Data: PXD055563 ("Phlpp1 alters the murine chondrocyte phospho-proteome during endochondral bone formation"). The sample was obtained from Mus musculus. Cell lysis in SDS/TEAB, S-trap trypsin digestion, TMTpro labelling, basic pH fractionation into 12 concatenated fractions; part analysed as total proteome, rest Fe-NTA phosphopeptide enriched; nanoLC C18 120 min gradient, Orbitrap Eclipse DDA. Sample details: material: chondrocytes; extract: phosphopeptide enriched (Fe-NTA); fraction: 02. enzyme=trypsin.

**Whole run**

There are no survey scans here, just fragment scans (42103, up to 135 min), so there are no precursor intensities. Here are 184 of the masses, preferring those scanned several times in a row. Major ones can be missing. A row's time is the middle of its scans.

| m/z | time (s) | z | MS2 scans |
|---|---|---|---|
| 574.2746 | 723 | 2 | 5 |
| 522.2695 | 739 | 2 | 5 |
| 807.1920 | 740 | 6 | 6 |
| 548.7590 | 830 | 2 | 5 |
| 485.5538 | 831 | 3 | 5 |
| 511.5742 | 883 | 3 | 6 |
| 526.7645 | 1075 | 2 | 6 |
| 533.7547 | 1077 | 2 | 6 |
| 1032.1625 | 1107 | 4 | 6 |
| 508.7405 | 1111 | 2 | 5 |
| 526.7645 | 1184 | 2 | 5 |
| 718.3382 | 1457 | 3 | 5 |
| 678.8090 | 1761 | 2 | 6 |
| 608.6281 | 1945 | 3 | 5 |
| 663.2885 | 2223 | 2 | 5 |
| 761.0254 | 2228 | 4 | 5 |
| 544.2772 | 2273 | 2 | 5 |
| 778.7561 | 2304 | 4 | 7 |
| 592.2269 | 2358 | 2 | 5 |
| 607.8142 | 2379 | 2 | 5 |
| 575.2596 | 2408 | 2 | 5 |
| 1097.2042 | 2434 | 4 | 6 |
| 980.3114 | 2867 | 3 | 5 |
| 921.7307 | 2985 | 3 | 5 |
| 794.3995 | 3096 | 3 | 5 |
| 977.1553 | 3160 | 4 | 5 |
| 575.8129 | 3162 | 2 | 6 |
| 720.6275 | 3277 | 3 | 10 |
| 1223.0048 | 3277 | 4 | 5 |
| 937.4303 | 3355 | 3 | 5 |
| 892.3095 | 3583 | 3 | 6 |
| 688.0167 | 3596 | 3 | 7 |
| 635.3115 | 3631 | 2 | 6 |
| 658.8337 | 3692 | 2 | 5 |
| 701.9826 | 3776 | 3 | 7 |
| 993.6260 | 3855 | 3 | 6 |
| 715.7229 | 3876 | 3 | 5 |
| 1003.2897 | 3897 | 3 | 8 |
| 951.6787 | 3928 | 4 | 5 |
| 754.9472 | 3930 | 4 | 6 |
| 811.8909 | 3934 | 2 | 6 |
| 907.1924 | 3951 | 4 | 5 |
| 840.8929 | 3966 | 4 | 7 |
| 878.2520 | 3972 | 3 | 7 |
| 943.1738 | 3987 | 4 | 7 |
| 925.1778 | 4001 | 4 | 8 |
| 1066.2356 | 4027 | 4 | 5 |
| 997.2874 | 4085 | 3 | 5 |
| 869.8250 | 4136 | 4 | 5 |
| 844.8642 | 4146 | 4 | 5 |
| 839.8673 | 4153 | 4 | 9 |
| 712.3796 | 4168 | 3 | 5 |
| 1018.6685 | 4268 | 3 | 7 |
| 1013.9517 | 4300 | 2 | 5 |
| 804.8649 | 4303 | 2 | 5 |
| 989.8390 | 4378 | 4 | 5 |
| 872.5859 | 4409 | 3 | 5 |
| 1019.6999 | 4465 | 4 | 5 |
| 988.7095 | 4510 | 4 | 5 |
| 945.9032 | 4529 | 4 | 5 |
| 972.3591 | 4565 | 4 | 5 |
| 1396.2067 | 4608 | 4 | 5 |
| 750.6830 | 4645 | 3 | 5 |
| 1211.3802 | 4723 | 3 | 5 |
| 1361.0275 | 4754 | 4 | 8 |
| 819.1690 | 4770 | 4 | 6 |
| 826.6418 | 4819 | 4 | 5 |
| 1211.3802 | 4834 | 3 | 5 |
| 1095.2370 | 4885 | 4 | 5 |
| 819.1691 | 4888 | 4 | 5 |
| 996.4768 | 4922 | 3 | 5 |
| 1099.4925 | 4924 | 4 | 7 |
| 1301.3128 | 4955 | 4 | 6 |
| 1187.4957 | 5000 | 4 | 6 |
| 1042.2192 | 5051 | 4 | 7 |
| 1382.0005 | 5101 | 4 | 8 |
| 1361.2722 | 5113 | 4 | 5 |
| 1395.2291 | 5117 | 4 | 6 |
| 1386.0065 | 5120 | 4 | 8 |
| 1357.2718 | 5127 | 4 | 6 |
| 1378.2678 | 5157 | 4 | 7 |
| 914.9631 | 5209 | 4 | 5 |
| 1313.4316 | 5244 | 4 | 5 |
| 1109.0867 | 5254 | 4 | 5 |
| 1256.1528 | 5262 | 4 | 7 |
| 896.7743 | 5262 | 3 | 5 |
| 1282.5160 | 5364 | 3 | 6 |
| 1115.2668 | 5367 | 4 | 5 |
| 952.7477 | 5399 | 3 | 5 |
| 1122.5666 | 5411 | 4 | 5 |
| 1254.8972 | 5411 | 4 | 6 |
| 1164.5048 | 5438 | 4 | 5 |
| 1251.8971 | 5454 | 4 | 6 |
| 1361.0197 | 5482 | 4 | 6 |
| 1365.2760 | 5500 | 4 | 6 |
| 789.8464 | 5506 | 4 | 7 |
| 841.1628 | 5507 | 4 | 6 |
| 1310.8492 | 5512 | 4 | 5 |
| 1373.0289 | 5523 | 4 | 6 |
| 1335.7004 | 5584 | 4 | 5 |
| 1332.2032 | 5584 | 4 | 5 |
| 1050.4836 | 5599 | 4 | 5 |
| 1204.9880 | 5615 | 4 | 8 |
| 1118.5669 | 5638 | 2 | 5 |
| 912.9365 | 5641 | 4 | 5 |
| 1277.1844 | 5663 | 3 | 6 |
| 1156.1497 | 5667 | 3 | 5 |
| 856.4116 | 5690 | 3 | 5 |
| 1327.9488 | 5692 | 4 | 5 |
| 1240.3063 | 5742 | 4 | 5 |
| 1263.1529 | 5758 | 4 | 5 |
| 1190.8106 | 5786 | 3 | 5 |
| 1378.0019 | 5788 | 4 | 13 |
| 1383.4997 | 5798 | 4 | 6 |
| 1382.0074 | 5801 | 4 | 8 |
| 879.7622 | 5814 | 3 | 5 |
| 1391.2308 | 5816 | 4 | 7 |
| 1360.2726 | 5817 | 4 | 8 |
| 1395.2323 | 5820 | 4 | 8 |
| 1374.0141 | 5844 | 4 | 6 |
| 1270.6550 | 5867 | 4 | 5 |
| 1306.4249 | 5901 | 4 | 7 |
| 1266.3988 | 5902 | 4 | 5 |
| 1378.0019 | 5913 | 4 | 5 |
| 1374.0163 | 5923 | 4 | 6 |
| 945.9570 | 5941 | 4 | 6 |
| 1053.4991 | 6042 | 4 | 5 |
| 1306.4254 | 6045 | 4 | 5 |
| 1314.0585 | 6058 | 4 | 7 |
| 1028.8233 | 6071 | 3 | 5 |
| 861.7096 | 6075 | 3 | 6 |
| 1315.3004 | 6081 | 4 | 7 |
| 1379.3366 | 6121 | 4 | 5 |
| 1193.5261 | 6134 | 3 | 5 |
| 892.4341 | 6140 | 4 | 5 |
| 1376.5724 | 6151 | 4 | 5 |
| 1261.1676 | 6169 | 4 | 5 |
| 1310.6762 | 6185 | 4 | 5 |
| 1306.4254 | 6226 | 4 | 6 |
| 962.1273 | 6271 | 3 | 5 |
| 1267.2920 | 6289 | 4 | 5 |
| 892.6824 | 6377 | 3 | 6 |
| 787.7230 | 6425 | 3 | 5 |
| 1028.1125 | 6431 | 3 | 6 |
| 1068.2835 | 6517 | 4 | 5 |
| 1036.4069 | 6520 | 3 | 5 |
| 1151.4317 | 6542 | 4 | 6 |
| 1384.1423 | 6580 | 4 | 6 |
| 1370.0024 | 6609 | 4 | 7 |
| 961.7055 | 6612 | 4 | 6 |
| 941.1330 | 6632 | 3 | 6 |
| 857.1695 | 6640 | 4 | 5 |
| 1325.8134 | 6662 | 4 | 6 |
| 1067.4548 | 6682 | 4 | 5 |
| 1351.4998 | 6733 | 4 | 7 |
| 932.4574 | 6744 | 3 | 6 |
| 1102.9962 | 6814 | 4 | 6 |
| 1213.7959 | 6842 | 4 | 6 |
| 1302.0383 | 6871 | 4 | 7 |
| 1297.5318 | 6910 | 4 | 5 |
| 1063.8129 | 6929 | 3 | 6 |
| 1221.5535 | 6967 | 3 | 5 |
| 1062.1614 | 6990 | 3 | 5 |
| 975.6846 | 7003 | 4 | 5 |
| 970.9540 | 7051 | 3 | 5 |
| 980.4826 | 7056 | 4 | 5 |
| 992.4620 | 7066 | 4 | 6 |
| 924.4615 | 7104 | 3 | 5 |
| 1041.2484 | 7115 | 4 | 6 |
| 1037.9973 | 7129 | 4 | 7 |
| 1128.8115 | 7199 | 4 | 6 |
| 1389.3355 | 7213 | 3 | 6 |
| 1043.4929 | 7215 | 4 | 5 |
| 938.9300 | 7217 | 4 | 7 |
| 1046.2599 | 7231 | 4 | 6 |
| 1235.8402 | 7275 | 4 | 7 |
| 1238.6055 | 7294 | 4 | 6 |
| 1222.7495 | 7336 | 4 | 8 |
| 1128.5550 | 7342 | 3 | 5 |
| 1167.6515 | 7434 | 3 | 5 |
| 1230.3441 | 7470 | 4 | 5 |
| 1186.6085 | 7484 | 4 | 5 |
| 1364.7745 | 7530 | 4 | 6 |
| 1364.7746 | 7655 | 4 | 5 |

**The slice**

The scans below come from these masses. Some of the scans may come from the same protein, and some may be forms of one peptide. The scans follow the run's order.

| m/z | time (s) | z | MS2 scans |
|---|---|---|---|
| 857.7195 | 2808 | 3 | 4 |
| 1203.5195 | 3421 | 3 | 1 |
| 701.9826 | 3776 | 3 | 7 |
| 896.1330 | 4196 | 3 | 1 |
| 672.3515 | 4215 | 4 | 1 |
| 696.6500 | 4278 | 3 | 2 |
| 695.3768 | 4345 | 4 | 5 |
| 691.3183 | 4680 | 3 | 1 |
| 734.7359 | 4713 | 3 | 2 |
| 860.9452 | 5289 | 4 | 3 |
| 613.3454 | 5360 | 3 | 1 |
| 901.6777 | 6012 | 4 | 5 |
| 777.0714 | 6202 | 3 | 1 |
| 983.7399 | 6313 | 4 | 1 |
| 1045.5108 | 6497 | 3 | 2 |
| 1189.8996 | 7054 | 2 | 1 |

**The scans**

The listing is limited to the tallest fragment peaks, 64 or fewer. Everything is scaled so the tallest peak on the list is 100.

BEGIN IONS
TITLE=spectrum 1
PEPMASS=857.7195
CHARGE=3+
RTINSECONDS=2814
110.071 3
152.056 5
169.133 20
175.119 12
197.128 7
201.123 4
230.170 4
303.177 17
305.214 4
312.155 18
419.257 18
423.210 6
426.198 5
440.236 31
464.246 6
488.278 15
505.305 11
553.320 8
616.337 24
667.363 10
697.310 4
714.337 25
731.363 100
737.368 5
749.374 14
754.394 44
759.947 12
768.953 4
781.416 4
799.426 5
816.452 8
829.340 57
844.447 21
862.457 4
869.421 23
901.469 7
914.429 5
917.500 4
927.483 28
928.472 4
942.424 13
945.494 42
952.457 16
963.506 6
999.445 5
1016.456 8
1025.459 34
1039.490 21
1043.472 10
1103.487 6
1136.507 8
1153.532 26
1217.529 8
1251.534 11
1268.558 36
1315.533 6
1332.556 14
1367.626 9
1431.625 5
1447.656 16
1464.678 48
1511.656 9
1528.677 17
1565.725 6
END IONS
Putative peptide: [TMTpro]-NS[Phospho]QDITPVDNSM[Oxidation]DSNIHQR
Match confidence: almost certain
Also possible: n/a
Source protein: Neogenin (Neo1, P97798)
Annotated peaks:
b4-H3PO4	731.363
b4	829.340
y13-CH4SO	1464.678
y6	754.394
b6-H3PO4	945.494
y11-CH4SO	1268.558
b6-H2O	1025.459
y3	440.236
y10-CH4SO	1153.532
b3-H3PO4	616.337
y7	869.421
y9-CH4SO	1039.490
b5-H3PO4	844.447
PV-CO internal	169.133
b1	419.257
PVD internal	312.155
y2	303.177
y13	1528.677
y8-CH4SO	952.457
b2-H3PO4	488.278
y11	1332.556
b5	942.424
y1	175.119
b6	1043.472
y5	667.363
y13-NH3	1511.656
y12-CH4SO	1367.626
y4	553.320
y8	1016.456
y10	1217.529
PV internal	197.128
y9	1103.487
y3-NH3	423.210
y14-CH4SO	1565.725
y11-NH3	1315.533
y6-NH3	737.368
a5	914.429
PVDN internal	426.198
y12	1431.625
intact tag	305.214
Imm-H	110.071

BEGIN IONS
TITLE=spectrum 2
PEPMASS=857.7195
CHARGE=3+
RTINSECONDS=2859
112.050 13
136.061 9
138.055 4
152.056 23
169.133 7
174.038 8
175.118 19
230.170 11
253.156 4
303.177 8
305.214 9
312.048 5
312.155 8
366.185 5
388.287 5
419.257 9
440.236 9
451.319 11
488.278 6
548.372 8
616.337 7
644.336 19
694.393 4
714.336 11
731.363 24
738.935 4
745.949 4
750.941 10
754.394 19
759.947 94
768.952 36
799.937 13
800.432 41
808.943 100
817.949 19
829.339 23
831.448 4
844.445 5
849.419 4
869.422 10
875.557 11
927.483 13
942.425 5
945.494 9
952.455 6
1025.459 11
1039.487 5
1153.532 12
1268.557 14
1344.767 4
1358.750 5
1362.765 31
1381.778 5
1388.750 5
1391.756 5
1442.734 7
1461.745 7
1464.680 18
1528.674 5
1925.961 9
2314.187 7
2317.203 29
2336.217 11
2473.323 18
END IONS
Same precursor as scan 1. The peaks in common include that scan's b4, b5, y1, y2, y3, y6, y7 and y13.
Putative peptide: [TMTpro]-NS[Phospho]QDITPVDNSM[Oxidation]DSNIHQR
Match confidence: almost certain
Also possible: n/a
Source protein: Neogenin (Neo1, P97798)
Annotated peaks:
b4-H3PO4	731.363
b4	829.339
y6	754.394
y1	175.118
y13-CH4SO	1464.680
y11-CH4SO	1268.557
y10-CH4SO	1153.532
b6-H2O	1025.459
y7	869.422
b6-H3PO4	945.494
y3	440.236
intact tag	305.214
b1	419.257
y2	303.177
b3-H3PO4	616.337
y8-CH4SO	952.455
b2-H3PO4	488.278
y13	1528.674
y9-CH4SO	1039.487
b5	942.425
b5-H3PO4	844.445

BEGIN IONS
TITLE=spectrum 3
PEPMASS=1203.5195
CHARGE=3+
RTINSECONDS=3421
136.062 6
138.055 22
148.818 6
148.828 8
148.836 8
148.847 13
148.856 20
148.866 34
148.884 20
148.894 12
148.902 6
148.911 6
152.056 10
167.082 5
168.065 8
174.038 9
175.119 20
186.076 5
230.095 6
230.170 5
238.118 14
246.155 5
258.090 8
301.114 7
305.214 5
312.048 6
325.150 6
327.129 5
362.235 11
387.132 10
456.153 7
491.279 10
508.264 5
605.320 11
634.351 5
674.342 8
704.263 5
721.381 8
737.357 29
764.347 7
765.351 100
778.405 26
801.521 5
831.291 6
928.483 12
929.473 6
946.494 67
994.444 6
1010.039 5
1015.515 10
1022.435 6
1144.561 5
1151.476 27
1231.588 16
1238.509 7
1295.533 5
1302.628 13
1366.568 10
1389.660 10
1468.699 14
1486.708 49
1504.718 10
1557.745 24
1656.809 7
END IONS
Putative peptide: [TMTpro]-GEGGC[Carbamidomethyl]PC[Carbamidomethyl]ESGAGGDASTVAPSASES[Phospho]PAGSSSTLAR
Match confidence: almost certain
Also possible: n/a
Source protein: Transmembrane protein 132A (Tmem132a, Q922P8)
Annotated peaks:
b5	765.351
y10	946.494
y16-H3PO4	1486.708
a5	737.357
b8	1151.476
y8	778.405
y17-H3PO4	1557.745
y1	175.119
y13-H3PO4	1231.588
y14-H3PO4	1302.628
y10-H2O	928.483
b4	605.320
b1	362.235
y11-H3PO4	1015.515
y15-H3PO4	1389.660
PC[Carbamidomethyl]E internal	387.132
b2	491.279
b11	1366.568
C[Carbamidomethyl]P internal	258.090
y7	721.381
b9	1238.509
AGGD internal	301.114
y18-H3PO4	1656.809
a7	994.444
b7	1022.435
y10-NH3	929.473
C[Carbamidomethyl]P-CO internal	230.095
b10	1295.533
intact tag	305.214
y12-H3PO4	1144.561
y6	634.351
y2	246.155
y11-H3PO4++	508.264

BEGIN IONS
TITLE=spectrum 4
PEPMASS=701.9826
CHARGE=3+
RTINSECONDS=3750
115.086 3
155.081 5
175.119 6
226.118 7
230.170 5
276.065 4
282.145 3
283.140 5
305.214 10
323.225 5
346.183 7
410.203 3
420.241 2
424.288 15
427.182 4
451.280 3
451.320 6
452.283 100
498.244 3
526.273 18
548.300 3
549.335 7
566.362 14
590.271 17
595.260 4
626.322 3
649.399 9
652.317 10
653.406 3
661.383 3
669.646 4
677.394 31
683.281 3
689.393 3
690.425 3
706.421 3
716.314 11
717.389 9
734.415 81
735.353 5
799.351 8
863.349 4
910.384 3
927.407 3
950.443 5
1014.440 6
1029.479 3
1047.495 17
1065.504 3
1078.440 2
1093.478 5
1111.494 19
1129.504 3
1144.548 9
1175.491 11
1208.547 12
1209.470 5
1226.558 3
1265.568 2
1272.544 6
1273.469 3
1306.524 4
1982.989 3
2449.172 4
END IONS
Putative peptide: [TMTpro]-FPQGPPSQM[Oxidation]GS[Phospho]PM[Oxidation]GNR
Match confidence: almost certain
Also possible: n/a
Source protein: Paraspeckle component 1 (Pspc1, Q8R326)
Annotated peaks:
b1	452.283
b4	734.415
b3	677.394
y5-CH4SO	526.273
y5	590.271
a1	424.288
y7-H3PO4	716.314
y11-H3PO4	1175.491
intact tag	305.214
a3	649.399
b4-NH3	717.389
PQ internal	226.118
y3	346.183
b2	549.335
y1	175.119
y12-H3PO4	1272.544
PQG internal	283.140
y11-CH4SO	1209.470
GP internal	155.081
y12-CH4SO	1306.524
y8-H3PO4	863.349
a4	706.421
PPSQ internal	410.203
y11	1273.469
PPS internal	282.145
y10-H3PO4	1078.440

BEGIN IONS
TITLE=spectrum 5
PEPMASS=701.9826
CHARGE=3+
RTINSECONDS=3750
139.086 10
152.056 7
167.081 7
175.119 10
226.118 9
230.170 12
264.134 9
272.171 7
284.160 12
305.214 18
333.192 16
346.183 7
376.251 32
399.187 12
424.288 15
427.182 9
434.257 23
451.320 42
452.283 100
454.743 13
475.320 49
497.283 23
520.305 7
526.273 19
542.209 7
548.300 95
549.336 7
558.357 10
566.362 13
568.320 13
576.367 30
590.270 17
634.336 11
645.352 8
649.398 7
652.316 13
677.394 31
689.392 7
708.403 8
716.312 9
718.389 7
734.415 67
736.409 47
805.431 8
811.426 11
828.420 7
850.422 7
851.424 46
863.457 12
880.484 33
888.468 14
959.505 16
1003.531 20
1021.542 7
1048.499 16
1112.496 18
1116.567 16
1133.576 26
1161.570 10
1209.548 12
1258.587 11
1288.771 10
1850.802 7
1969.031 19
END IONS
Same precursor as scan 4 and at about the same time. Shared peaks include scan 4's b1, b2, b3, b4, y1, y3 and y5.
Putative peptide: [TMTpro]-FPQGPPSQM[Oxidation]GS[Phospho]PM[Oxidation]GNR
Match confidence: highly likely
Also possible: n/a
Source protein: Paraspeckle component 1 (Pspc1, Q8R326)
Annotated peaks:
b1	452.283
b4	734.415
b3	677.394
y5-CH4SO	526.273
intact tag	305.214
y5	590.270
a1	424.288
y1	175.119
y7-H3PO4	716.312
b2	549.336
a3	649.398
y3	346.183

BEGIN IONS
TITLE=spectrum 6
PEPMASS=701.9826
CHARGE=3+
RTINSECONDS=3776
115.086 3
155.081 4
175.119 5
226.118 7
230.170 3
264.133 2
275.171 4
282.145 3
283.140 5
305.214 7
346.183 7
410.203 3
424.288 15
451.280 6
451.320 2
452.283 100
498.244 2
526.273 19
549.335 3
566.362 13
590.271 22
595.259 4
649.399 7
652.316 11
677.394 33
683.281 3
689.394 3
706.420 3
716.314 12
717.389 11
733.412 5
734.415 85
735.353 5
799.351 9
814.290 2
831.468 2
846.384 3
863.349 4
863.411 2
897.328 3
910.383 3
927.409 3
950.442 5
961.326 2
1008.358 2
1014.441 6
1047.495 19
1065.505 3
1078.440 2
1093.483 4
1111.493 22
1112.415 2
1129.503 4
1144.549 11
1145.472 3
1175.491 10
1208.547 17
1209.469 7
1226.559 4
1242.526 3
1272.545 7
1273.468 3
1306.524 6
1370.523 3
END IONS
Same precursor as scan 4 and at about the same time. Recurring here: that scan's b1, b2, b3, b4, y1, y3, y5 and y11.
Putative peptide: [TMTpro]-FPQGPPSQM[Oxidation]GS[Phospho]PM[Oxidation]GNR
Match confidence: almost certain
Also possible: n/a
Source protein: Paraspeckle component 1 (Pspc1, Q8R326)
Annotated peaks:
b1	452.283
b4	734.415
b3	677.394
y5	590.271
y5-CH4SO	526.273
a1	424.288
y7-H3PO4	716.314
b4-NH3	717.389
y11-H3PO4	1175.491
y11-CH4SO	1209.469
y12-H3PO4	1272.545
PQ internal	226.118
a3	649.399
y3	346.183
intact tag	305.214
y12-CH4SO	1306.524
PQG internal	283.140
y1	175.119
y8-H3PO4	863.349
GP internal	155.081
a4	706.420
y11	1273.468
y12	1370.523
PPSQ internal	410.203
b2	549.335
y8-CH4SO	897.328
PPS internal	282.145
b5	831.468
y7	814.290
y10-H3PO4	1078.440
PPS-H2O internal	264.133
y8	961.326
y10-CH4SO	1112.415

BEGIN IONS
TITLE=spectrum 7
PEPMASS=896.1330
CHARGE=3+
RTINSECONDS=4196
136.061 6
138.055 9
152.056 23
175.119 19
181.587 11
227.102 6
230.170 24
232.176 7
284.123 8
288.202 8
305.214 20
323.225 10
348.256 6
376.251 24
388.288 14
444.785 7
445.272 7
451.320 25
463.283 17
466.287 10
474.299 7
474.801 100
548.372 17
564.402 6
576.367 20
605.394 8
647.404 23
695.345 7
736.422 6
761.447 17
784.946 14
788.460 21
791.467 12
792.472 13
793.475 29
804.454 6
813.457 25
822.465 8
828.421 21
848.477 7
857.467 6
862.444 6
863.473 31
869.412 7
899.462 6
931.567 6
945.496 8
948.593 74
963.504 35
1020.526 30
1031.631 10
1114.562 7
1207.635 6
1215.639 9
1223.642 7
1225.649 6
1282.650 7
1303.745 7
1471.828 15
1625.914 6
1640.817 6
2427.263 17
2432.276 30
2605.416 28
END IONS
Putative peptide: [TMTpro]-ASIANSDGPPAGSQT[Phospho]PPFK[TMTpro]R
Match confidence: highly likely
Also possible: n/a
Source protein: Phosphatase and actin regulator (Phactr2, Q91VK6)
Annotated peaks:
y5++	474.801
y5	948.593
b7	963.504
precursor-H3PO4+++	863.473
b8	1020.526
y13-H3PO4++	813.457
b1	376.251
b4	647.404
b3	576.367
intact tag	305.214
y1	175.119
b5	761.447
b2	463.283
a3	548.372
y11-H3PO4	1471.828
y12-H3PO4++	784.946
y5-NH3++	466.287
y6-H3PO4	1031.631
b7-H2O	945.496
y9-H3PO4	1303.745
b6	848.477
b2-H2O	445.272
y11-H3PO4++	736.422
y5-NH3	931.567
y13-H3PO4	1625.914
a1	348.256
b15-H3PO4	1640.817
y13++	862.444

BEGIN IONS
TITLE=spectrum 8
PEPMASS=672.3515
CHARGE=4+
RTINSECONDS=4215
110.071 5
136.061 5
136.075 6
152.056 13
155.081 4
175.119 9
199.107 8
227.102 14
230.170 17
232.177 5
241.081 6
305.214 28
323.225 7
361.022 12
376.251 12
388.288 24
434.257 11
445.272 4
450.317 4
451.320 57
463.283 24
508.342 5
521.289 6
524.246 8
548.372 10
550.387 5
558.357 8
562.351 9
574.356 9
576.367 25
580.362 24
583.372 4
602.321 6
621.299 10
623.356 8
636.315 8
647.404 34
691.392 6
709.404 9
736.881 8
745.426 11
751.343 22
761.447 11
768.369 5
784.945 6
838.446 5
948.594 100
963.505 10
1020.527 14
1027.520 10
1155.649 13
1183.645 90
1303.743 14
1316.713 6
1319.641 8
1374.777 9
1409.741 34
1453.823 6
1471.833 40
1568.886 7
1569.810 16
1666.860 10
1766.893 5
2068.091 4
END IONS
The same neutral mass as scan 7, at another charge and at about the same time. The peaks in common include that scan's b2, b3, b4, b5, b7, b8, y1 and y5.
Putative peptide: [TMTpro]-ASIANSDGPPAGSQT[Phospho]PPFK[TMTpro]R
Match confidence: more likely than not
Also possible: [TMTpro]-ASIANSDGPPAGS[Phospho]QTPPFK[TMTpro]R (less likely)
The doubt is over which residue is modified.
Source protein: Phosphatase and actin regulator (Phactr2, Q91VK6)
Annotated peaks, assuming the first:
y5	948.594
y11-H3PO4	1471.833
b4	647.404
intact tag	305.214
b3	576.367
b2	463.283
y11	1569.810
b8	1020.527
y9-H3PO4	1303.743
b1	376.251
b5	761.447
y12	1666.860
a3	548.372
b7	963.505
y10-H3PO4	1374.777
y1	175.119
y10++	736.881
b3-H2O	558.357
y12-H3PO4	1568.886
y12-H3PO4++	784.945
b2-H2O	445.272

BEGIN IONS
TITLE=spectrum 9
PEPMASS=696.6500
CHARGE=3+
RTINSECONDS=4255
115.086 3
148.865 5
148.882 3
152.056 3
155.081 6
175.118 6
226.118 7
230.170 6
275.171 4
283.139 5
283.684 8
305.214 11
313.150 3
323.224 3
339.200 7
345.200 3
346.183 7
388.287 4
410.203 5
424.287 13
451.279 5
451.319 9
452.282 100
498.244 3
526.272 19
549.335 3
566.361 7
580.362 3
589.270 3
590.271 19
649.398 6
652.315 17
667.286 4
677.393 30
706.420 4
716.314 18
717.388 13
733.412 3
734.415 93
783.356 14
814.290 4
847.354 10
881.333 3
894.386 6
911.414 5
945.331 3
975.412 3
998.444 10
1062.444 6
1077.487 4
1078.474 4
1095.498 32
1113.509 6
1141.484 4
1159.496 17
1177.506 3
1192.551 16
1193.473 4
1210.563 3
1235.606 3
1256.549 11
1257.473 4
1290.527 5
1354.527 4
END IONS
Against scan 4, this peptide measures about 16.00 Da lighter. Recurring here: scan 4's b1, b2, b3, b4, y1, y3 and y5. Moved by the same mass: scan 4's y11 to 1257.473.
Putative peptide: [TMTpro]-FPQGPPSQMGS[Phospho]PM[Oxidation]GNR
Match confidence: almost certain
Also possible: n/a
Source protein: Paraspeckle component 1 (Pspc1, Q8R326)
Annotated peaks:
b1	452.282
b4	734.415
b3	677.393
y5	590.271
y5-CH4SO	526.272
y7-H3PO4	716.314
y11-H3PO4	1159.496
b4-NH3	717.388
a1	424.287
y12-H3PO4	1256.549
intact tag	305.214
y8-H3PO4	847.354
PQ internal	226.118
y3	346.183
a3	649.398
GP internal	155.081
y10-H3PO4	1062.444
y1	175.118
PPSQ internal	410.203
PQG internal	283.139
y12-CH4SO	1290.527
y12	1354.527
a4	706.420
y11	1257.473
y11-CH4SO	1193.473
y7	814.290
y8	945.331
PSQ internal	313.150
y8-CH4SO	881.333
b2	549.335
y9-H3PO4	975.412

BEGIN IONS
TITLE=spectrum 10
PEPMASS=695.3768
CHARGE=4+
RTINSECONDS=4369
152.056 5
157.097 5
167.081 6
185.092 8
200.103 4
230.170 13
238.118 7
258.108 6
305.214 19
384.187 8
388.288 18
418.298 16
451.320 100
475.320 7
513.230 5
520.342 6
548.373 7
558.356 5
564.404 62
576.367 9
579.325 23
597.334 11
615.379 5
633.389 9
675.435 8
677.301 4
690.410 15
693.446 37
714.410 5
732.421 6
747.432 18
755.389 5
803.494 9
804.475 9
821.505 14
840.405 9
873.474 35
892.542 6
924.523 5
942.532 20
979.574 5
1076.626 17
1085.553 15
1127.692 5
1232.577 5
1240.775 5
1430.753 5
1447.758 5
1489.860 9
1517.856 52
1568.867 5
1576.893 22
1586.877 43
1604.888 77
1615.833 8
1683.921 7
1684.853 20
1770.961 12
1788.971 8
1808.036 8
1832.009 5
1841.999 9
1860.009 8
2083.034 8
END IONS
Putative peptide: [TMTpro]-LGTGGGGS[Phospho]PDK[TMTpro]SPSAQELK[TMTpro]
Match confidence: almost certain
Also possible: n/a
Source protein: E3 ubiquitin-protein ligase CHIP (Stub1, Q9WUD1)
Annotated peaks:
y1	451.320
b12-H3PO4	1604.888
y2	564.404
b11-H3PO4	1517.856
y3	693.446
b8-H3PO4	873.474
b12-H2O	1684.853
intact tag	305.214
b6	747.432
y7	1076.626
b1	418.298
b10-H3PO4	1085.553
b5	690.410
y4	821.505
b3	576.367
y4-H2O	803.494
y4-NH3	804.475
b4	633.389
PSAQ internal	384.187
b11	1615.833
b15-H3PO4	1860.009
b14-H3PO4	1788.971
y3-H2O	675.435
SP internal	185.092
y11	1808.036
b2	475.320
a3	548.373
QE internal	258.108
K[TMTpro]S internal	520.342
y5	892.542
SP-H2O internal	167.081
PDK[TMTpro]S internal	732.421
b4-H2O	615.379
SP-CO internal	157.097
PSAQE internal	513.230
y6	979.574
b3-H2O	558.356
AQ internal	200.103

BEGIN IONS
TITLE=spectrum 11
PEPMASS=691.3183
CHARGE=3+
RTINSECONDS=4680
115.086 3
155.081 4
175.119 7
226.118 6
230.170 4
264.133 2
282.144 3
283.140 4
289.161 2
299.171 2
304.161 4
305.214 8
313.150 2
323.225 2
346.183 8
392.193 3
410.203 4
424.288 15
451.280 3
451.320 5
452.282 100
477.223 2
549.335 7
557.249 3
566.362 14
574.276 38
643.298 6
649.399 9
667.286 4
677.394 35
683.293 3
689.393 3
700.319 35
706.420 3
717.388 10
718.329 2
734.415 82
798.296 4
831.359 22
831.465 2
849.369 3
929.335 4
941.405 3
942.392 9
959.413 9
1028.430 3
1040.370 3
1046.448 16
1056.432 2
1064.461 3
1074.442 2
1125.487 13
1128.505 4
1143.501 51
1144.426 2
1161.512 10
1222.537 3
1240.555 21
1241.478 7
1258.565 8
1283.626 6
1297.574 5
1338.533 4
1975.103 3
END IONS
Compared with scan 9, the neutral mass is about 16.00 Da lighter. Recurring here: that scan's b1, b2, b3, b4, y1 and y3. Moved by the same mass: that scan's y5 to 574.276, y7 to 798.296, y8 to 929.335, y11 to 1241.478, y12 to 1338.533.
Putative peptide: [TMTpro]-FPQGPPSQMGS[Phospho]PMGNR
Match confidence: almost certain
Also possible: n/a
Source protein: Paraspeckle component 1 (Pspc1, Q8R326)
Annotated peaks:
b1	452.282
b4	734.415
y11-H3PO4	1143.501
y5	574.276
y7-H3PO4	700.319
b3	677.394
y8-H3PO4	831.359
y12-H3PO4	1240.555
y10-H3PO4	1046.448
a1	424.288
b4-NH3	717.388
a3	649.399
y9-H3PO4	959.413
intact tag	305.214
y3	346.183
y1	175.119
y11	1241.478
b2	549.335
PQ internal	226.118
y6-H3PO4	643.298
y13-H3PO4	1297.574
GP internal	155.081
PPSQ internal	410.203
y8	929.335
y12	1338.533
PQG internal	283.140
y7	798.296
a4	706.420
y5-NH3	557.249
y9-NH3	1040.370
PPS internal	282.144
PPS-H2O internal	264.133
PSQ internal	313.150
b5	831.465
y10	1144.426
y4	477.223
y2	289.161

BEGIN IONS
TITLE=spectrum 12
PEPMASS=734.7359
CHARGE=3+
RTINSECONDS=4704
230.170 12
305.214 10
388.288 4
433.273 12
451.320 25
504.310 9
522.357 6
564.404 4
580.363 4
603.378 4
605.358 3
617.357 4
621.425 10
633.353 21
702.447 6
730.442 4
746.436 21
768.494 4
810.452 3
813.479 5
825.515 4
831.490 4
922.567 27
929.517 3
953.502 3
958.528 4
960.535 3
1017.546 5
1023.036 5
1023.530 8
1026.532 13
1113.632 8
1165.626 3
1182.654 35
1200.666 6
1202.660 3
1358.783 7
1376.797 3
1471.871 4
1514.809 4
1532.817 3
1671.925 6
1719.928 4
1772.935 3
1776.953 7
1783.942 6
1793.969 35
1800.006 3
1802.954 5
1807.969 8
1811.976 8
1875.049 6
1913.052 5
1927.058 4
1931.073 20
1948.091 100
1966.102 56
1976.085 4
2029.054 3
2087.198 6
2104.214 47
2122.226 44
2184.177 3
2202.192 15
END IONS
Putative peptide: [TMTpro]-QAELPNRS[Phospho]PGFGIK[TMTpro]
Match confidence: almost certain
Also possible: n/a
Source protein: Pre-mRNA-processing factor 40 homolog B (Prpf40b, Q80W14)
Annotated peaks:
b8-H3PO4	1182.654
y6	922.567
y1	451.320
b3	633.353
b4	746.436
precursor	2202.192
b1	433.273
y3	621.425
intact tag	305.214
b2	504.310
b7	1113.632
y10-H3PO4	1358.783
y11-H3PO4	1471.871
y2	564.404
y4	768.494
y5	825.515
a3	605.358

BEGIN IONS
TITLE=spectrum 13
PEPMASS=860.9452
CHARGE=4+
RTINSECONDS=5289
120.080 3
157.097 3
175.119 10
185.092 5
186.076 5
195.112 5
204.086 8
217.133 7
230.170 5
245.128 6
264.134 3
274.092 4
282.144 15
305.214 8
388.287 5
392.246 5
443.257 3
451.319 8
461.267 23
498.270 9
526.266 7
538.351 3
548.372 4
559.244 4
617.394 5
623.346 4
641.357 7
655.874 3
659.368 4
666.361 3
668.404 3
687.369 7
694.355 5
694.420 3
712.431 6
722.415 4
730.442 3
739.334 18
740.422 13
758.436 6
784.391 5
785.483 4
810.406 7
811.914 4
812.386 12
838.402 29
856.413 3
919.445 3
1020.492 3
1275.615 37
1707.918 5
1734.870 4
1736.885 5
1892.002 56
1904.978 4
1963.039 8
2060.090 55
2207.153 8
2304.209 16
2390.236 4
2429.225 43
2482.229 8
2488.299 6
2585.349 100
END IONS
Putative peptide: [TMTpro]-SS[Phospho]PTVPPSPFPAPSK[TMTpro]PSATSATQELDR
Match confidence: almost certain
Also possible: n/a
Source protein: Transforming growth factor beta-1-induced transcript 1 protein (Tgfb1i1, Q62219)
Annotated peaks:
y22	2585.349
y15	1892.002
y17	2060.090
y12	1275.615
b5-H2O	838.402
b2-H3PO4	461.267
b4-H2O	739.334
y19	2304.209
PPS internal	282.144
y1	175.119
y16	1963.039
intact tag	305.214
y18	2207.153
PPSPF internal	526.266
PF-CO internal	217.133
y17+++	687.369
y21	2488.299
PF internal	245.128
b5-H3PO4	758.436
PSK[TMTpro] internal	617.394
PS internal	185.092
b1	392.246
PP internal	195.112
y13	1707.918
PAPSK[TMTpro] internal	785.483
b2	559.244
b4-H3PO4	659.368
y8	919.445
y9	1020.492
Imm-F	120.080
PS-CO internal	157.097
PPS-H2O internal	264.134
b5	856.413

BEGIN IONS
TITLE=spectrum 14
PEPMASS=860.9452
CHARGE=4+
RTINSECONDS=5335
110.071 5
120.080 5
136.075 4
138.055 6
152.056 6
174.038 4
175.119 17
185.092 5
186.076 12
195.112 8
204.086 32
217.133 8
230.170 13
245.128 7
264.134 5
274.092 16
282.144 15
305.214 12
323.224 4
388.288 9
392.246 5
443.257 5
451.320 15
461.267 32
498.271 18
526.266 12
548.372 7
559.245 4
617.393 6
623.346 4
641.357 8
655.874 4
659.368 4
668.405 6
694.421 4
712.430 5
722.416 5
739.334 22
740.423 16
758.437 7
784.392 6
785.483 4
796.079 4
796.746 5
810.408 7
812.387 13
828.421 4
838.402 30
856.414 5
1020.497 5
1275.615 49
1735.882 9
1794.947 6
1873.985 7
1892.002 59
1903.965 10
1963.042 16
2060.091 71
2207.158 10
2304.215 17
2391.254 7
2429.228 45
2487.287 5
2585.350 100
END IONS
Same precursor as scan 13. Shared peaks include that scan's y9, y12, y15, y16, y17, y18, y19 and y22.
Putative peptide: [TMTpro]-SS[Phospho]PTVPPSPFPAPSK[TMTpro]PSATSATQELDR
Match confidence: almost certain
Also possible: n/a
Source protein: Transforming growth factor beta-1-induced transcript 1 protein (Tgfb1i1, Q62219)
Annotated peaks:
y22	2585.350
y17	2060.091
y15	1892.002
y12	1275.615
b2-H3PO4	461.267
b5-H2O	838.402
b4-H2O	739.334
y1	175.119
y19	2304.215
y16	1963.042
PPS internal	282.144
PPSPF internal	526.266
intact tag	305.214
y18	2207.158
PP internal	195.112
PF-CO internal	217.133
b5-H3PO4	758.437
y15-H2O	1873.985
PF internal	245.128
y20	2391.254
y14	1794.947
PSK[TMTpro] internal	617.393
PS internal	185.092
b1	392.246
y9	1020.497
PPS-H2O internal	264.134
Imm-F	120.080
b5	856.414
b4-H3PO4	659.368
PAPSK[TMTpro] internal	785.483
b2	559.245
a5	828.421

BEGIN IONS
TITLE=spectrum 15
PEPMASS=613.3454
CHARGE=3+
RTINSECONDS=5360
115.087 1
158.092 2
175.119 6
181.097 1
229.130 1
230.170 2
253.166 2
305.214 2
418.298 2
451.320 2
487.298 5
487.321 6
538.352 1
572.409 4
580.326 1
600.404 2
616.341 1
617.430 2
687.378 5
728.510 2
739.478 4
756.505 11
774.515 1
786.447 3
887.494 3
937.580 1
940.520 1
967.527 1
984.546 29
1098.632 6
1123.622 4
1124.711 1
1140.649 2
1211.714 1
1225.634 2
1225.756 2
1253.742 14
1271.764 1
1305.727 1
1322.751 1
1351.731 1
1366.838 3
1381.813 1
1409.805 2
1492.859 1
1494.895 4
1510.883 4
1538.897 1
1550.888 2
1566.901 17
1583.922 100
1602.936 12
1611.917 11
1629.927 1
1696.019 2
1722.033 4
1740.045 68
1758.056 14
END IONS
Putative peptide: [TMTpro]-LS[Phospho]LRPTVAELQAR
Match confidence: almost certain
Also possible: n/a
Source protein: Phosphatase and actin regulator (Phactr2, Q91VK6)
Annotated peaks:
y9	984.546
y11	1253.742
b4-H3PO4	756.505
y1	175.119
b2-H3PO4	487.321
y6	687.378
y4	487.298
b11-H3PO4	1494.895
y10-NH3	1123.622
b10-H3PO4	1366.838
y7	786.447
y8	887.494
b1	418.298
b3-H3PO4	600.404
y1-NH3	158.092
y10	1140.649
intact tag	305.214
y5	616.341
b8-H3PO4	1124.711
y9-NH3	967.527
y12-H3PO4	1322.751
b9	1351.731
y2-NH3	229.130

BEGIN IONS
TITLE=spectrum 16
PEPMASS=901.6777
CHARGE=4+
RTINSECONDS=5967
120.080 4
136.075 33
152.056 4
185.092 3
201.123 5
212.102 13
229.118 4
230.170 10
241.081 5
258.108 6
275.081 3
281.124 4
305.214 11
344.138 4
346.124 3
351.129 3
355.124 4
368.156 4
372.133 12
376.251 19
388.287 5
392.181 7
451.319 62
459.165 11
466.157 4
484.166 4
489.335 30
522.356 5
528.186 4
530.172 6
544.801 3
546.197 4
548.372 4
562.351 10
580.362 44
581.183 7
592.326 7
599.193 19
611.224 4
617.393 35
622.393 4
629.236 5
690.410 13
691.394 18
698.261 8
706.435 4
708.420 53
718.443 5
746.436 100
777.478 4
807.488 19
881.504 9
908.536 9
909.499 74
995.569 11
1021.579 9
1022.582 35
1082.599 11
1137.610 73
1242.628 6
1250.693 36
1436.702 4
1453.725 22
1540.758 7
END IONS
Putative peptide: [TMTpro]-AIQEYIDLSS[Phospho]DTEDVSPNC[Carbamidomethyl]SSTVQEK[TMTpro]
Match confidence: about even
Also possible: [TMTpro]-AIQEYIDLSSDT[Phospho]EDVSPNC[Carbamidomethyl]SSTVQEK[TMTpro] (less likely); [TMTpro]-AIQEYIDLSSDTEDVS[Phospho]PNC[Carbamidomethyl]SSTVQEK[TMTpro] (less likely); [TMTpro]-AIQEYIDLS[Phospho]SDTEDVSPNC[Carbamidomethyl]SSTVQEK[TMTpro] (less likely)
The doubt is over which residue is modified.
Source protein: SWI/SNF-related matrix-associated actin-dependent regulator of chromatin subfamily A containing DEAD/H box 1 (Smarcad1, Q04692)
Annotated peaks, assuming the first:
b4	746.436
b5	909.499
b7	1137.610
y1	451.319
y3	708.420
y2	580.362
b8	1250.693
b3	617.393
b6	1022.582
Imm-Y	136.075
b2	489.335
y10	1453.725
b1	376.251
y4	807.488
y3-NH3	691.394
y3-H2O	690.410
PN internal	212.102
PNC[Carbamidomethyl] internal	372.133
y6	995.569
intact tag	305.214
y7	1082.599
SPNC[Carbamidomethyl] internal	459.165
y2-H2O	562.351
y5	908.536
a5	881.504
YID internal	392.181
y11	1540.758
QE internal	258.108
y8	1242.628
LS internal	201.123
a4	718.443
ID internal	229.118
y10-NH3	1436.702
PNC[Carbamidomethyl]SS internal	546.197
NC[Carbamidomethyl] internal	275.081
DTE internal	346.124
SP internal	185.092

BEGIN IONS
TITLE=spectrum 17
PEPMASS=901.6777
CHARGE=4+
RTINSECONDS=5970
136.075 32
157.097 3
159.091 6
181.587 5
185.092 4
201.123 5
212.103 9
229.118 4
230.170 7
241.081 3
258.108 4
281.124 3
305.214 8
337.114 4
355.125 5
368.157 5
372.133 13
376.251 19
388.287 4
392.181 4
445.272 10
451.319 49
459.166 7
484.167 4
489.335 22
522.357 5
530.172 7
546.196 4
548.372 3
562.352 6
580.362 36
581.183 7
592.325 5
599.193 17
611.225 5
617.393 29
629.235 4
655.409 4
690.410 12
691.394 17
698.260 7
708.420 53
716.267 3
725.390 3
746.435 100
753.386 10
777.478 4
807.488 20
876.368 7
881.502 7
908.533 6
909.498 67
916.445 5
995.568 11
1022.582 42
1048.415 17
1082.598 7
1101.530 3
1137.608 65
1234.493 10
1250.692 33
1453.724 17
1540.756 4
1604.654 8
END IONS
Putative peptide: [TMTpro]-AIQEYIDLSS[Phospho]DTEDVSPNC[Carbamidomethyl]SSTVQEK[TMTpro]
Match confidence: less likely
Also possible: [TMTpro]-AIQEYIDLS[Phospho]SDTEDVSPNC[Carbamidomethyl]SSTVQEK[TMTpro] (less likely); [TMTpro]-AIQEYIDLSSDTEDVS[Phospho]PNC[Carbamidomethyl]SSTVQEK[TMTpro] (less likely); [TMTpro]-AIQEYIDLSSDT[Phospho]EDVSPNC[Carbamidomethyl]SSTVQEK[TMTpro] (less likely)
The doubt is over which residue is modified.
Source protein: SWI/SNF-related matrix-associated actin-dependent regulator of chromatin subfamily A containing DEAD/H box 1 (Smarcad1, Q04692)
Annotated peaks, assuming the first:
b4	746.435
b5	909.498
b7	1137.608
y3	708.420
y1	451.319
b6	1022.582
y2	580.362
b8	1250.692
Imm-Y	136.075
b3	617.393
b2	489.335
y4	807.488
b1	376.251
y10	1453.724
y3-NH3	691.394
PNC[Carbamidomethyl] internal	372.133
y3-H2O	690.410
y6	995.568
PN internal	212.103
intact tag	305.214
SPNC[Carbamidomethyl] internal	459.166
a5	881.502
y7	1082.598
y2-H2O	562.352
y5	908.533
LS internal	201.123
y11	1540.756
ID internal	229.118
YID internal	392.181
QE internal	258.108
PNC[Carbamidomethyl]SS internal	546.196
SP internal	185.092
SP-CO internal	157.097

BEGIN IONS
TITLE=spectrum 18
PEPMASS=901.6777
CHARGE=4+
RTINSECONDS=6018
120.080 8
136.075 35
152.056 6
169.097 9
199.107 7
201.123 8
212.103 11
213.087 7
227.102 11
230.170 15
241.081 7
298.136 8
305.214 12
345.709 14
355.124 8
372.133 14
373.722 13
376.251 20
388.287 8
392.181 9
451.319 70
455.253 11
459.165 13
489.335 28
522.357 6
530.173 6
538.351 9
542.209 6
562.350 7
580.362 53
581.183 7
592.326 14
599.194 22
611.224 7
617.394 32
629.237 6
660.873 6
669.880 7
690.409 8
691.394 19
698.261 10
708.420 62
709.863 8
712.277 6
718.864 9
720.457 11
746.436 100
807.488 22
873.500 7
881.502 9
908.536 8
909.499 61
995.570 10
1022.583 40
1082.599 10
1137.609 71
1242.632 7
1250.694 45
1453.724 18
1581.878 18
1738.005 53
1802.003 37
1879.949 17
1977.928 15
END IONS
Putative peptide: [TMTpro]-AIQEYIDLSSDTEDVS[Phospho]PNC[Carbamidomethyl]SSTVQEK[TMTpro]
Match confidence: more likely than not
Also possible: [TMTpro]-AIQEYIDLSS[Phospho]DTEDVSPNC[Carbamidomethyl]SSTVQEK[TMTpro] (less likely); [TMTpro]-AIQEYIDLSSDT[Phospho]EDVSPNC[Carbamidomethyl]SSTVQEK[TMTpro] (less likely); [TMTpro]-AIQEYIDLS[Phospho]SDTEDVSPNC[Carbamidomethyl]SSTVQEK[TMTpro] (less likely)
The doubt is over which residue is modified.
Source protein: SWI/SNF-related matrix-associated actin-dependent regulator of chromatin subfamily A containing DEAD/H box 1 (Smarcad1, Q04692)
Annotated peaks, assuming the first:
b4	746.436
b7	1137.609
y1	451.319
y3	708.420
b5	909.499
y2	580.362
b8	1250.694
b6	1022.583
Imm-Y	136.075
b3	617.394
b2	489.335
y4	807.488
b1	376.251
y3-NH3	691.394
y10	1453.724
y3-H2O++	345.709
PNC[Carbamidomethyl] internal	372.133
PNC[Carbamidomethyl]S internal	459.165
intact tag	305.214
PN internal	212.103
y6	995.570
y7	1082.599
a5	881.502
YID internal	392.181
y3-H2O	690.409
LS internal	201.123
y5	908.536
y8	1242.632
y2-H2O	562.350

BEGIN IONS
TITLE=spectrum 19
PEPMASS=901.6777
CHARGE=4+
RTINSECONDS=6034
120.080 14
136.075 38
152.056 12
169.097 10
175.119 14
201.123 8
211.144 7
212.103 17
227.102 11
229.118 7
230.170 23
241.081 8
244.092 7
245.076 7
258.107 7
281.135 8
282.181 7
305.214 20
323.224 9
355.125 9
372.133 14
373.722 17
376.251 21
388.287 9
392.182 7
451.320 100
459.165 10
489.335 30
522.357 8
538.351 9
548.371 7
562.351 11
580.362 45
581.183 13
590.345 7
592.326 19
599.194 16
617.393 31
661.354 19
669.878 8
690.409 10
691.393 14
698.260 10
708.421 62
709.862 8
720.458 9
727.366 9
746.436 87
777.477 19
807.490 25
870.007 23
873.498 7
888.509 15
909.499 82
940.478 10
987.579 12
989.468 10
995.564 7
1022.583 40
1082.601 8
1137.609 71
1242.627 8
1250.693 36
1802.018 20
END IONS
Putative peptide: [TMTpro]-AIQEYIDLSSDTEDVS[Phospho]PNC[Carbamidomethyl]SSTVQEK[TMTpro]
Match confidence: more likely than not
Also possible: [TMTpro]-AIQEYIDLSS[Phospho]DTEDVSPNC[Carbamidomethyl]SSTVQEK[TMTpro] (less likely); [TMTpro]-AIQEYIDLSSDT[Phospho]EDVSPNC[Carbamidomethyl]SSTVQEK[TMTpro] (less likely); [TMTpro]-AIQEYIDLS[Phospho]SDTEDVSPNC[Carbamidomethyl]SSTVQEK[TMTpro] (less likely)
The doubt is over which residue is modified.
Source protein: SWI/SNF-related matrix-associated actin-dependent regulator of chromatin subfamily A containing DEAD/H box 1 (Smarcad1, Q04692)
Annotated peaks, assuming the first:
y1	451.320
b4	746.436
b5	909.499
b7	1137.609
y3	708.421
y2	580.362
b6	1022.583
Imm-Y	136.075
b8	1250.693
b3	617.393
b2	489.335
y4	807.490
b1	376.251
intact tag	305.214
PN internal	212.103
PNC[Carbamidomethyl] internal	372.133
y3-NH3	691.393
y2-H2O	562.351
PNC[Carbamidomethyl]S internal	459.165
y3-H2O	690.409
y10++	727.366
y8	1242.627
LS internal	201.123
y7	1082.601
QE internal	258.107
y6	995.564
ED internal	245.076
YID internal	392.182
ID internal	229.118

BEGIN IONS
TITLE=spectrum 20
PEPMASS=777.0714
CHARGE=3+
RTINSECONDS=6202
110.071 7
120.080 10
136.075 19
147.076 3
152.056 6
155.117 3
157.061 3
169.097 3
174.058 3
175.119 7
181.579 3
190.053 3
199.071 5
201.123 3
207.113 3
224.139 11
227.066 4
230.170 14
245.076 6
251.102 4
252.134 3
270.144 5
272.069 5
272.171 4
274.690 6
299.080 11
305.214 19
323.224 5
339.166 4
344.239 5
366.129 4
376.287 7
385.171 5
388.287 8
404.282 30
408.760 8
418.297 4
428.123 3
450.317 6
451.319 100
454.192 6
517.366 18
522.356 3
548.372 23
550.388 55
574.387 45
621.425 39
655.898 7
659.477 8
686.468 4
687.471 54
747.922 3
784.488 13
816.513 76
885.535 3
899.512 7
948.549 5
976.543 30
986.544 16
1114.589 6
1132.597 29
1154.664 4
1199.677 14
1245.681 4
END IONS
Putative peptide: [TMTpro]-VIGIEC[Carbamidomethyl]SS[Phospho]ISDYAVK[TMTpro]
Match confidence: more likely than not
Also possible: [TMTpro]-VIGIEC[Carbamidomethyl]S[Phospho]SISDYAVK[TMTpro] (less likely)
The doubt is over which residue is modified.
Source protein: Protein arginine N-methyltransferase 1 (Prmt1, Q9JIF0)
Annotated peaks, assuming the first:
y1	451.319
b5	816.513
y2	550.388
b4	687.471
b3	574.387
y3	621.425
b1	404.282
b6	976.543
b8-H3PO4	1132.597
Imm-Y	136.075
intact tag	305.214
b2	517.366
y6	986.544
y4	784.488
a4	659.477
a1	376.287
y5	899.512
a6	948.549
SDY internal	366.129
b9-H3PO4	1245.681
IS internal	201.123

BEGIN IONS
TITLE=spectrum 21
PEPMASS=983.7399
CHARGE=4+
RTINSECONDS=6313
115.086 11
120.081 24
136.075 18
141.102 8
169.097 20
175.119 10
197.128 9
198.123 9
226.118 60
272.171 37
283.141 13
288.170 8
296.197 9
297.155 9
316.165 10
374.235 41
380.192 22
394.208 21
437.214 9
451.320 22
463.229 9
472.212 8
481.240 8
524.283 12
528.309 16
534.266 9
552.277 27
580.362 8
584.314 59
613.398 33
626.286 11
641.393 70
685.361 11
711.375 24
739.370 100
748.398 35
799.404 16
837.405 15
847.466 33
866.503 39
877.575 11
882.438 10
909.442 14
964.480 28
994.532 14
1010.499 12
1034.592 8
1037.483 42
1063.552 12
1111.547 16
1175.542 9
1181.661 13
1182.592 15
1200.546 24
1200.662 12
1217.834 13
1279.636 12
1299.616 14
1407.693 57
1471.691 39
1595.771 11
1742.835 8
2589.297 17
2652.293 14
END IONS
Putative peptide: [TMTpro]-S[Phospho]PGLPQPAFPPGQTAPVVFSTPQATQM[Oxidation]NTPSQPR
Match confidence: highly likely
Also possible: n/a
Source protein: Eukaryotic translation initiation factor 4 gamma 1 (Eif4g1, Q6NZJ6)
Annotated peaks:
b4	739.370
b4-H3PO4	641.393
y5	584.314
y13-CH4SO	1407.693
b6-H3PO4	866.503
y13	1471.691
y2	272.171
b6	964.480
PPGQTA internal	552.277
a4	711.375
Imm-F	120.081
PPGQ internal	380.192
PQPA internal	394.208
y25-CH4SO	2589.297
b3-H3PO4	528.309
y10-CH4SO	1111.547
y7	799.404
y11-CH4SO	1182.592
b9-H3PO4	1181.661
PGQ internal	283.141
b9	1279.636
y9-CH4SO	1010.499
y15-CH4SO	1595.771
b3	626.286
y6	685.361
y1	175.119
PAF internal	316.165
y8-CH4SO	882.438
PVV internal	296.197
y10	1175.542
QPA internal	297.155
b1	472.212
b8-H3PO4	1034.592
b14-NH3	1742.835
PPGQT internal	481.240

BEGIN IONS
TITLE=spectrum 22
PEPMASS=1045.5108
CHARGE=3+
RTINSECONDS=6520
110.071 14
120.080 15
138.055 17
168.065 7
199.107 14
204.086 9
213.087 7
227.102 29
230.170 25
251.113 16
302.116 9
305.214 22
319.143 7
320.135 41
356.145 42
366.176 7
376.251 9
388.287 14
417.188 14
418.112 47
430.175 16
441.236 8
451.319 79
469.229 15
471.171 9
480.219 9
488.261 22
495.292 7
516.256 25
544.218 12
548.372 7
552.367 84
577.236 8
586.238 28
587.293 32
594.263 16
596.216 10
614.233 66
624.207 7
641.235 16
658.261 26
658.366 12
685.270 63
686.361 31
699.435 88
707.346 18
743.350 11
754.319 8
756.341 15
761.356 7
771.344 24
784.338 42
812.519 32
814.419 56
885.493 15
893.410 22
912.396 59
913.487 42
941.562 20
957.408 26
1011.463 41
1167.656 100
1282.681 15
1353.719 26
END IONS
Putative peptide: [Acetyl]-AHS[Phospho]PVAVQVPGM[Oxidation]QNNIADPEELFTK[TMTpro]
Match confidence: almost certain
Also possible: n/a
Source protein: Serine/threonine-protein kinase 26 (Stk26, Q99JT2)
Annotated peaks:
y7	1167.656
y3	699.435
y2	552.367
y1	451.319
b5	614.233
b6	685.270
b8	912.396
b8-H3PO4	814.419
b3	418.112
b7	784.338
PEE internal	356.145
b9-H3PO4	913.487
b9	1011.463
b3-H3PO4	320.135
y4	812.519
b6-H3PO4	587.293
b7-H3PO4	686.361
PE internal	227.102
a5	586.238
PGM[Oxidation]QNN internal	658.261
y9	1353.719
b5-H3PO4	516.256
intact tag	305.214
y5	941.562
PGM[Oxidation]Q internal	430.175
b2	251.113
Imm-F	120.080
y8	1282.681
a7	756.341
PEEL internal	469.229
b4-H3PO4	417.188
Imm-H	110.071
PE-CO internal	199.107
PGM[Oxidation]QN internal	544.218
b5-H2O	596.216
PGM[Oxidation] internal	302.116
DPEE internal	471.171
PVAVQ internal	495.292
DP internal	213.087

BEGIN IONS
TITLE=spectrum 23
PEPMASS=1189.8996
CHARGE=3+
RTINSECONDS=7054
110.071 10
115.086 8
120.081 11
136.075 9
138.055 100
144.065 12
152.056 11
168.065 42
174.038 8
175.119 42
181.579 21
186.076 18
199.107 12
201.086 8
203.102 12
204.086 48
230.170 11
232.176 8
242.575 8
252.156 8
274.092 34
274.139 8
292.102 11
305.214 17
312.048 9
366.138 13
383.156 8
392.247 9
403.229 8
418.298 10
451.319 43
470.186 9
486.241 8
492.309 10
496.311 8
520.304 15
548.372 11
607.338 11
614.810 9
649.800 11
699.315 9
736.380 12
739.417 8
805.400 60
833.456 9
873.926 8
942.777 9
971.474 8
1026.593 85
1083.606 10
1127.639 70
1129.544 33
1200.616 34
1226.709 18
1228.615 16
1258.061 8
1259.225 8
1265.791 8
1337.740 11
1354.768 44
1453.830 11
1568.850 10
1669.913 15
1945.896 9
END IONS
Putative peptide: [TMTpro]-GSASES[Phospho]PSAS[Phospho]VAEATTTDVQVTPTALLQLDR as its M+1 isotope
Match confidence: about even
Also possible: [TMTpro]-GSASES[Phospho]PS[Phospho]ASVAEATTTDVQVTPTALLQLDR as its M+1 isotope (less likely)
The doubt is over which residue is modified.
Source protein: Ribosomal L1 domain-containing protein 1 (Rsl1d1, Q8BVY0)
Annotated peaks, assuming the first:
y9	1026.593
y10	1127.639
b6-H3PO4	805.400
y12	1354.768
y1	175.119
y11	1226.709
intact tag	305.214
y15	1669.913
b3	520.304
b5	736.380
y13	1453.830
b4	607.338
y12-NH3	1337.740
y14	1568.850
a3	492.309
y3	403.229
ATT internal	274.139
PTALL internal	496.311

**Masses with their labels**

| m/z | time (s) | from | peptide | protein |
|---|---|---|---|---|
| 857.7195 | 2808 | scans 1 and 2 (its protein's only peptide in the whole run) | [TMTpro]-NS[Phospho]QDITPVDNSM[Oxidation]DSNIHQR | Neo1 (rests on one peptide) |
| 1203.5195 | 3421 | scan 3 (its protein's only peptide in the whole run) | [TMTpro]-GEGGC[Carbamidomethyl]PC[Carbamidomethyl]ESGAGGDASTVAPSASES[Phospho]PAGSSSTLAR | Tmem132a (rests on one peptide) |
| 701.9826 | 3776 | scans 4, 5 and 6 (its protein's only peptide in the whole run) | [TMTpro]-FPQGPPSQM[Oxidation]GS[Phospho]PM[Oxidation]GNR | Pspc1 (rests on one peptide) |
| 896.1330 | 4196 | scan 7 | [TMTpro]-ASIANSDGPPAGSQT[Phospho]PPFK[TMTpro]R | Phactr2 |
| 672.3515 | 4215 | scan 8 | [TMTpro]-ASIANSDGPPAGSQT[Phospho]PPFK[TMTpro]R (site uncertain) | Phactr2 |
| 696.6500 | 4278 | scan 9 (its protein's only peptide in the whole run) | [TMTpro]-FPQGPPSQMGS[Phospho]PM[Oxidation]GNR | Pspc1 (rests on one peptide) |
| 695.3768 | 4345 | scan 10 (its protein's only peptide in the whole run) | [TMTpro]-LGTGGGGS[Phospho]PDK[TMTpro]SPSAQELK[TMTpro] | Stub1 (rests on one peptide) |
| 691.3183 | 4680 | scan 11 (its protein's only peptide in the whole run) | [TMTpro]-FPQGPPSQMGS[Phospho]PMGNR | Pspc1 (rests on one peptide) |
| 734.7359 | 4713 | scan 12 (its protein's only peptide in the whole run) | [TMTpro]-QAELPNRS[Phospho]PGFGIK[TMTpro] | Prpf40b (rests on one peptide) |
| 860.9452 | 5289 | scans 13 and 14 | [TMTpro]-SS[Phospho]PTVPPSPFPAPSK[TMTpro]PSATSATQELDR | Tgfb1i1 |
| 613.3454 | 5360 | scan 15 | [TMTpro]-LS[Phospho]LRPTVAELQAR | Phactr2 |
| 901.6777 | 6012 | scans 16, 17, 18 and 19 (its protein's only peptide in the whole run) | [TMTpro]-AIQEYIDLSSDTEDVS[Phospho]PNC[Carbamidomethyl]SSTVQEK[TMTpro] (site uncertain) | Smarcad1 (rests on one peptide) |
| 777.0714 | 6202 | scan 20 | [TMTpro]-VIGIEC[Carbamidomethyl]SS[Phospho]ISDYAVK[TMTpro] (site uncertain) | Prmt1 |
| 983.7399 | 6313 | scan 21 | [TMTpro]-S[Phospho]PGLPQPAFPPGQTAPVVFSTPQATQM[Oxidation]NTPSQPR | Eif4g1 |
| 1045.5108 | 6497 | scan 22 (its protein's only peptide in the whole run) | [Acetyl]-AHS[Phospho]PVAVQVPGM[Oxidation]QNNIADPEELFTK[TMTpro] | Stk26 (rests on one peptide) |
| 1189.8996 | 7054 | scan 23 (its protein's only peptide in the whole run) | [TMTpro]-GSASES[Phospho]PSAS[Phospho]VAEATTTDVQVTPTALLQLDR as its M+1 isotope (site uncertain) | Rsl1d1 (rests on one peptide) |

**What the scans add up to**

- Scans 7, 8 and 15: 2 peptides of Phosphatase and actin regulator (Phactr2, Q91VK6). These scans cover residues 128-147 and 598-610 of its 673 residues.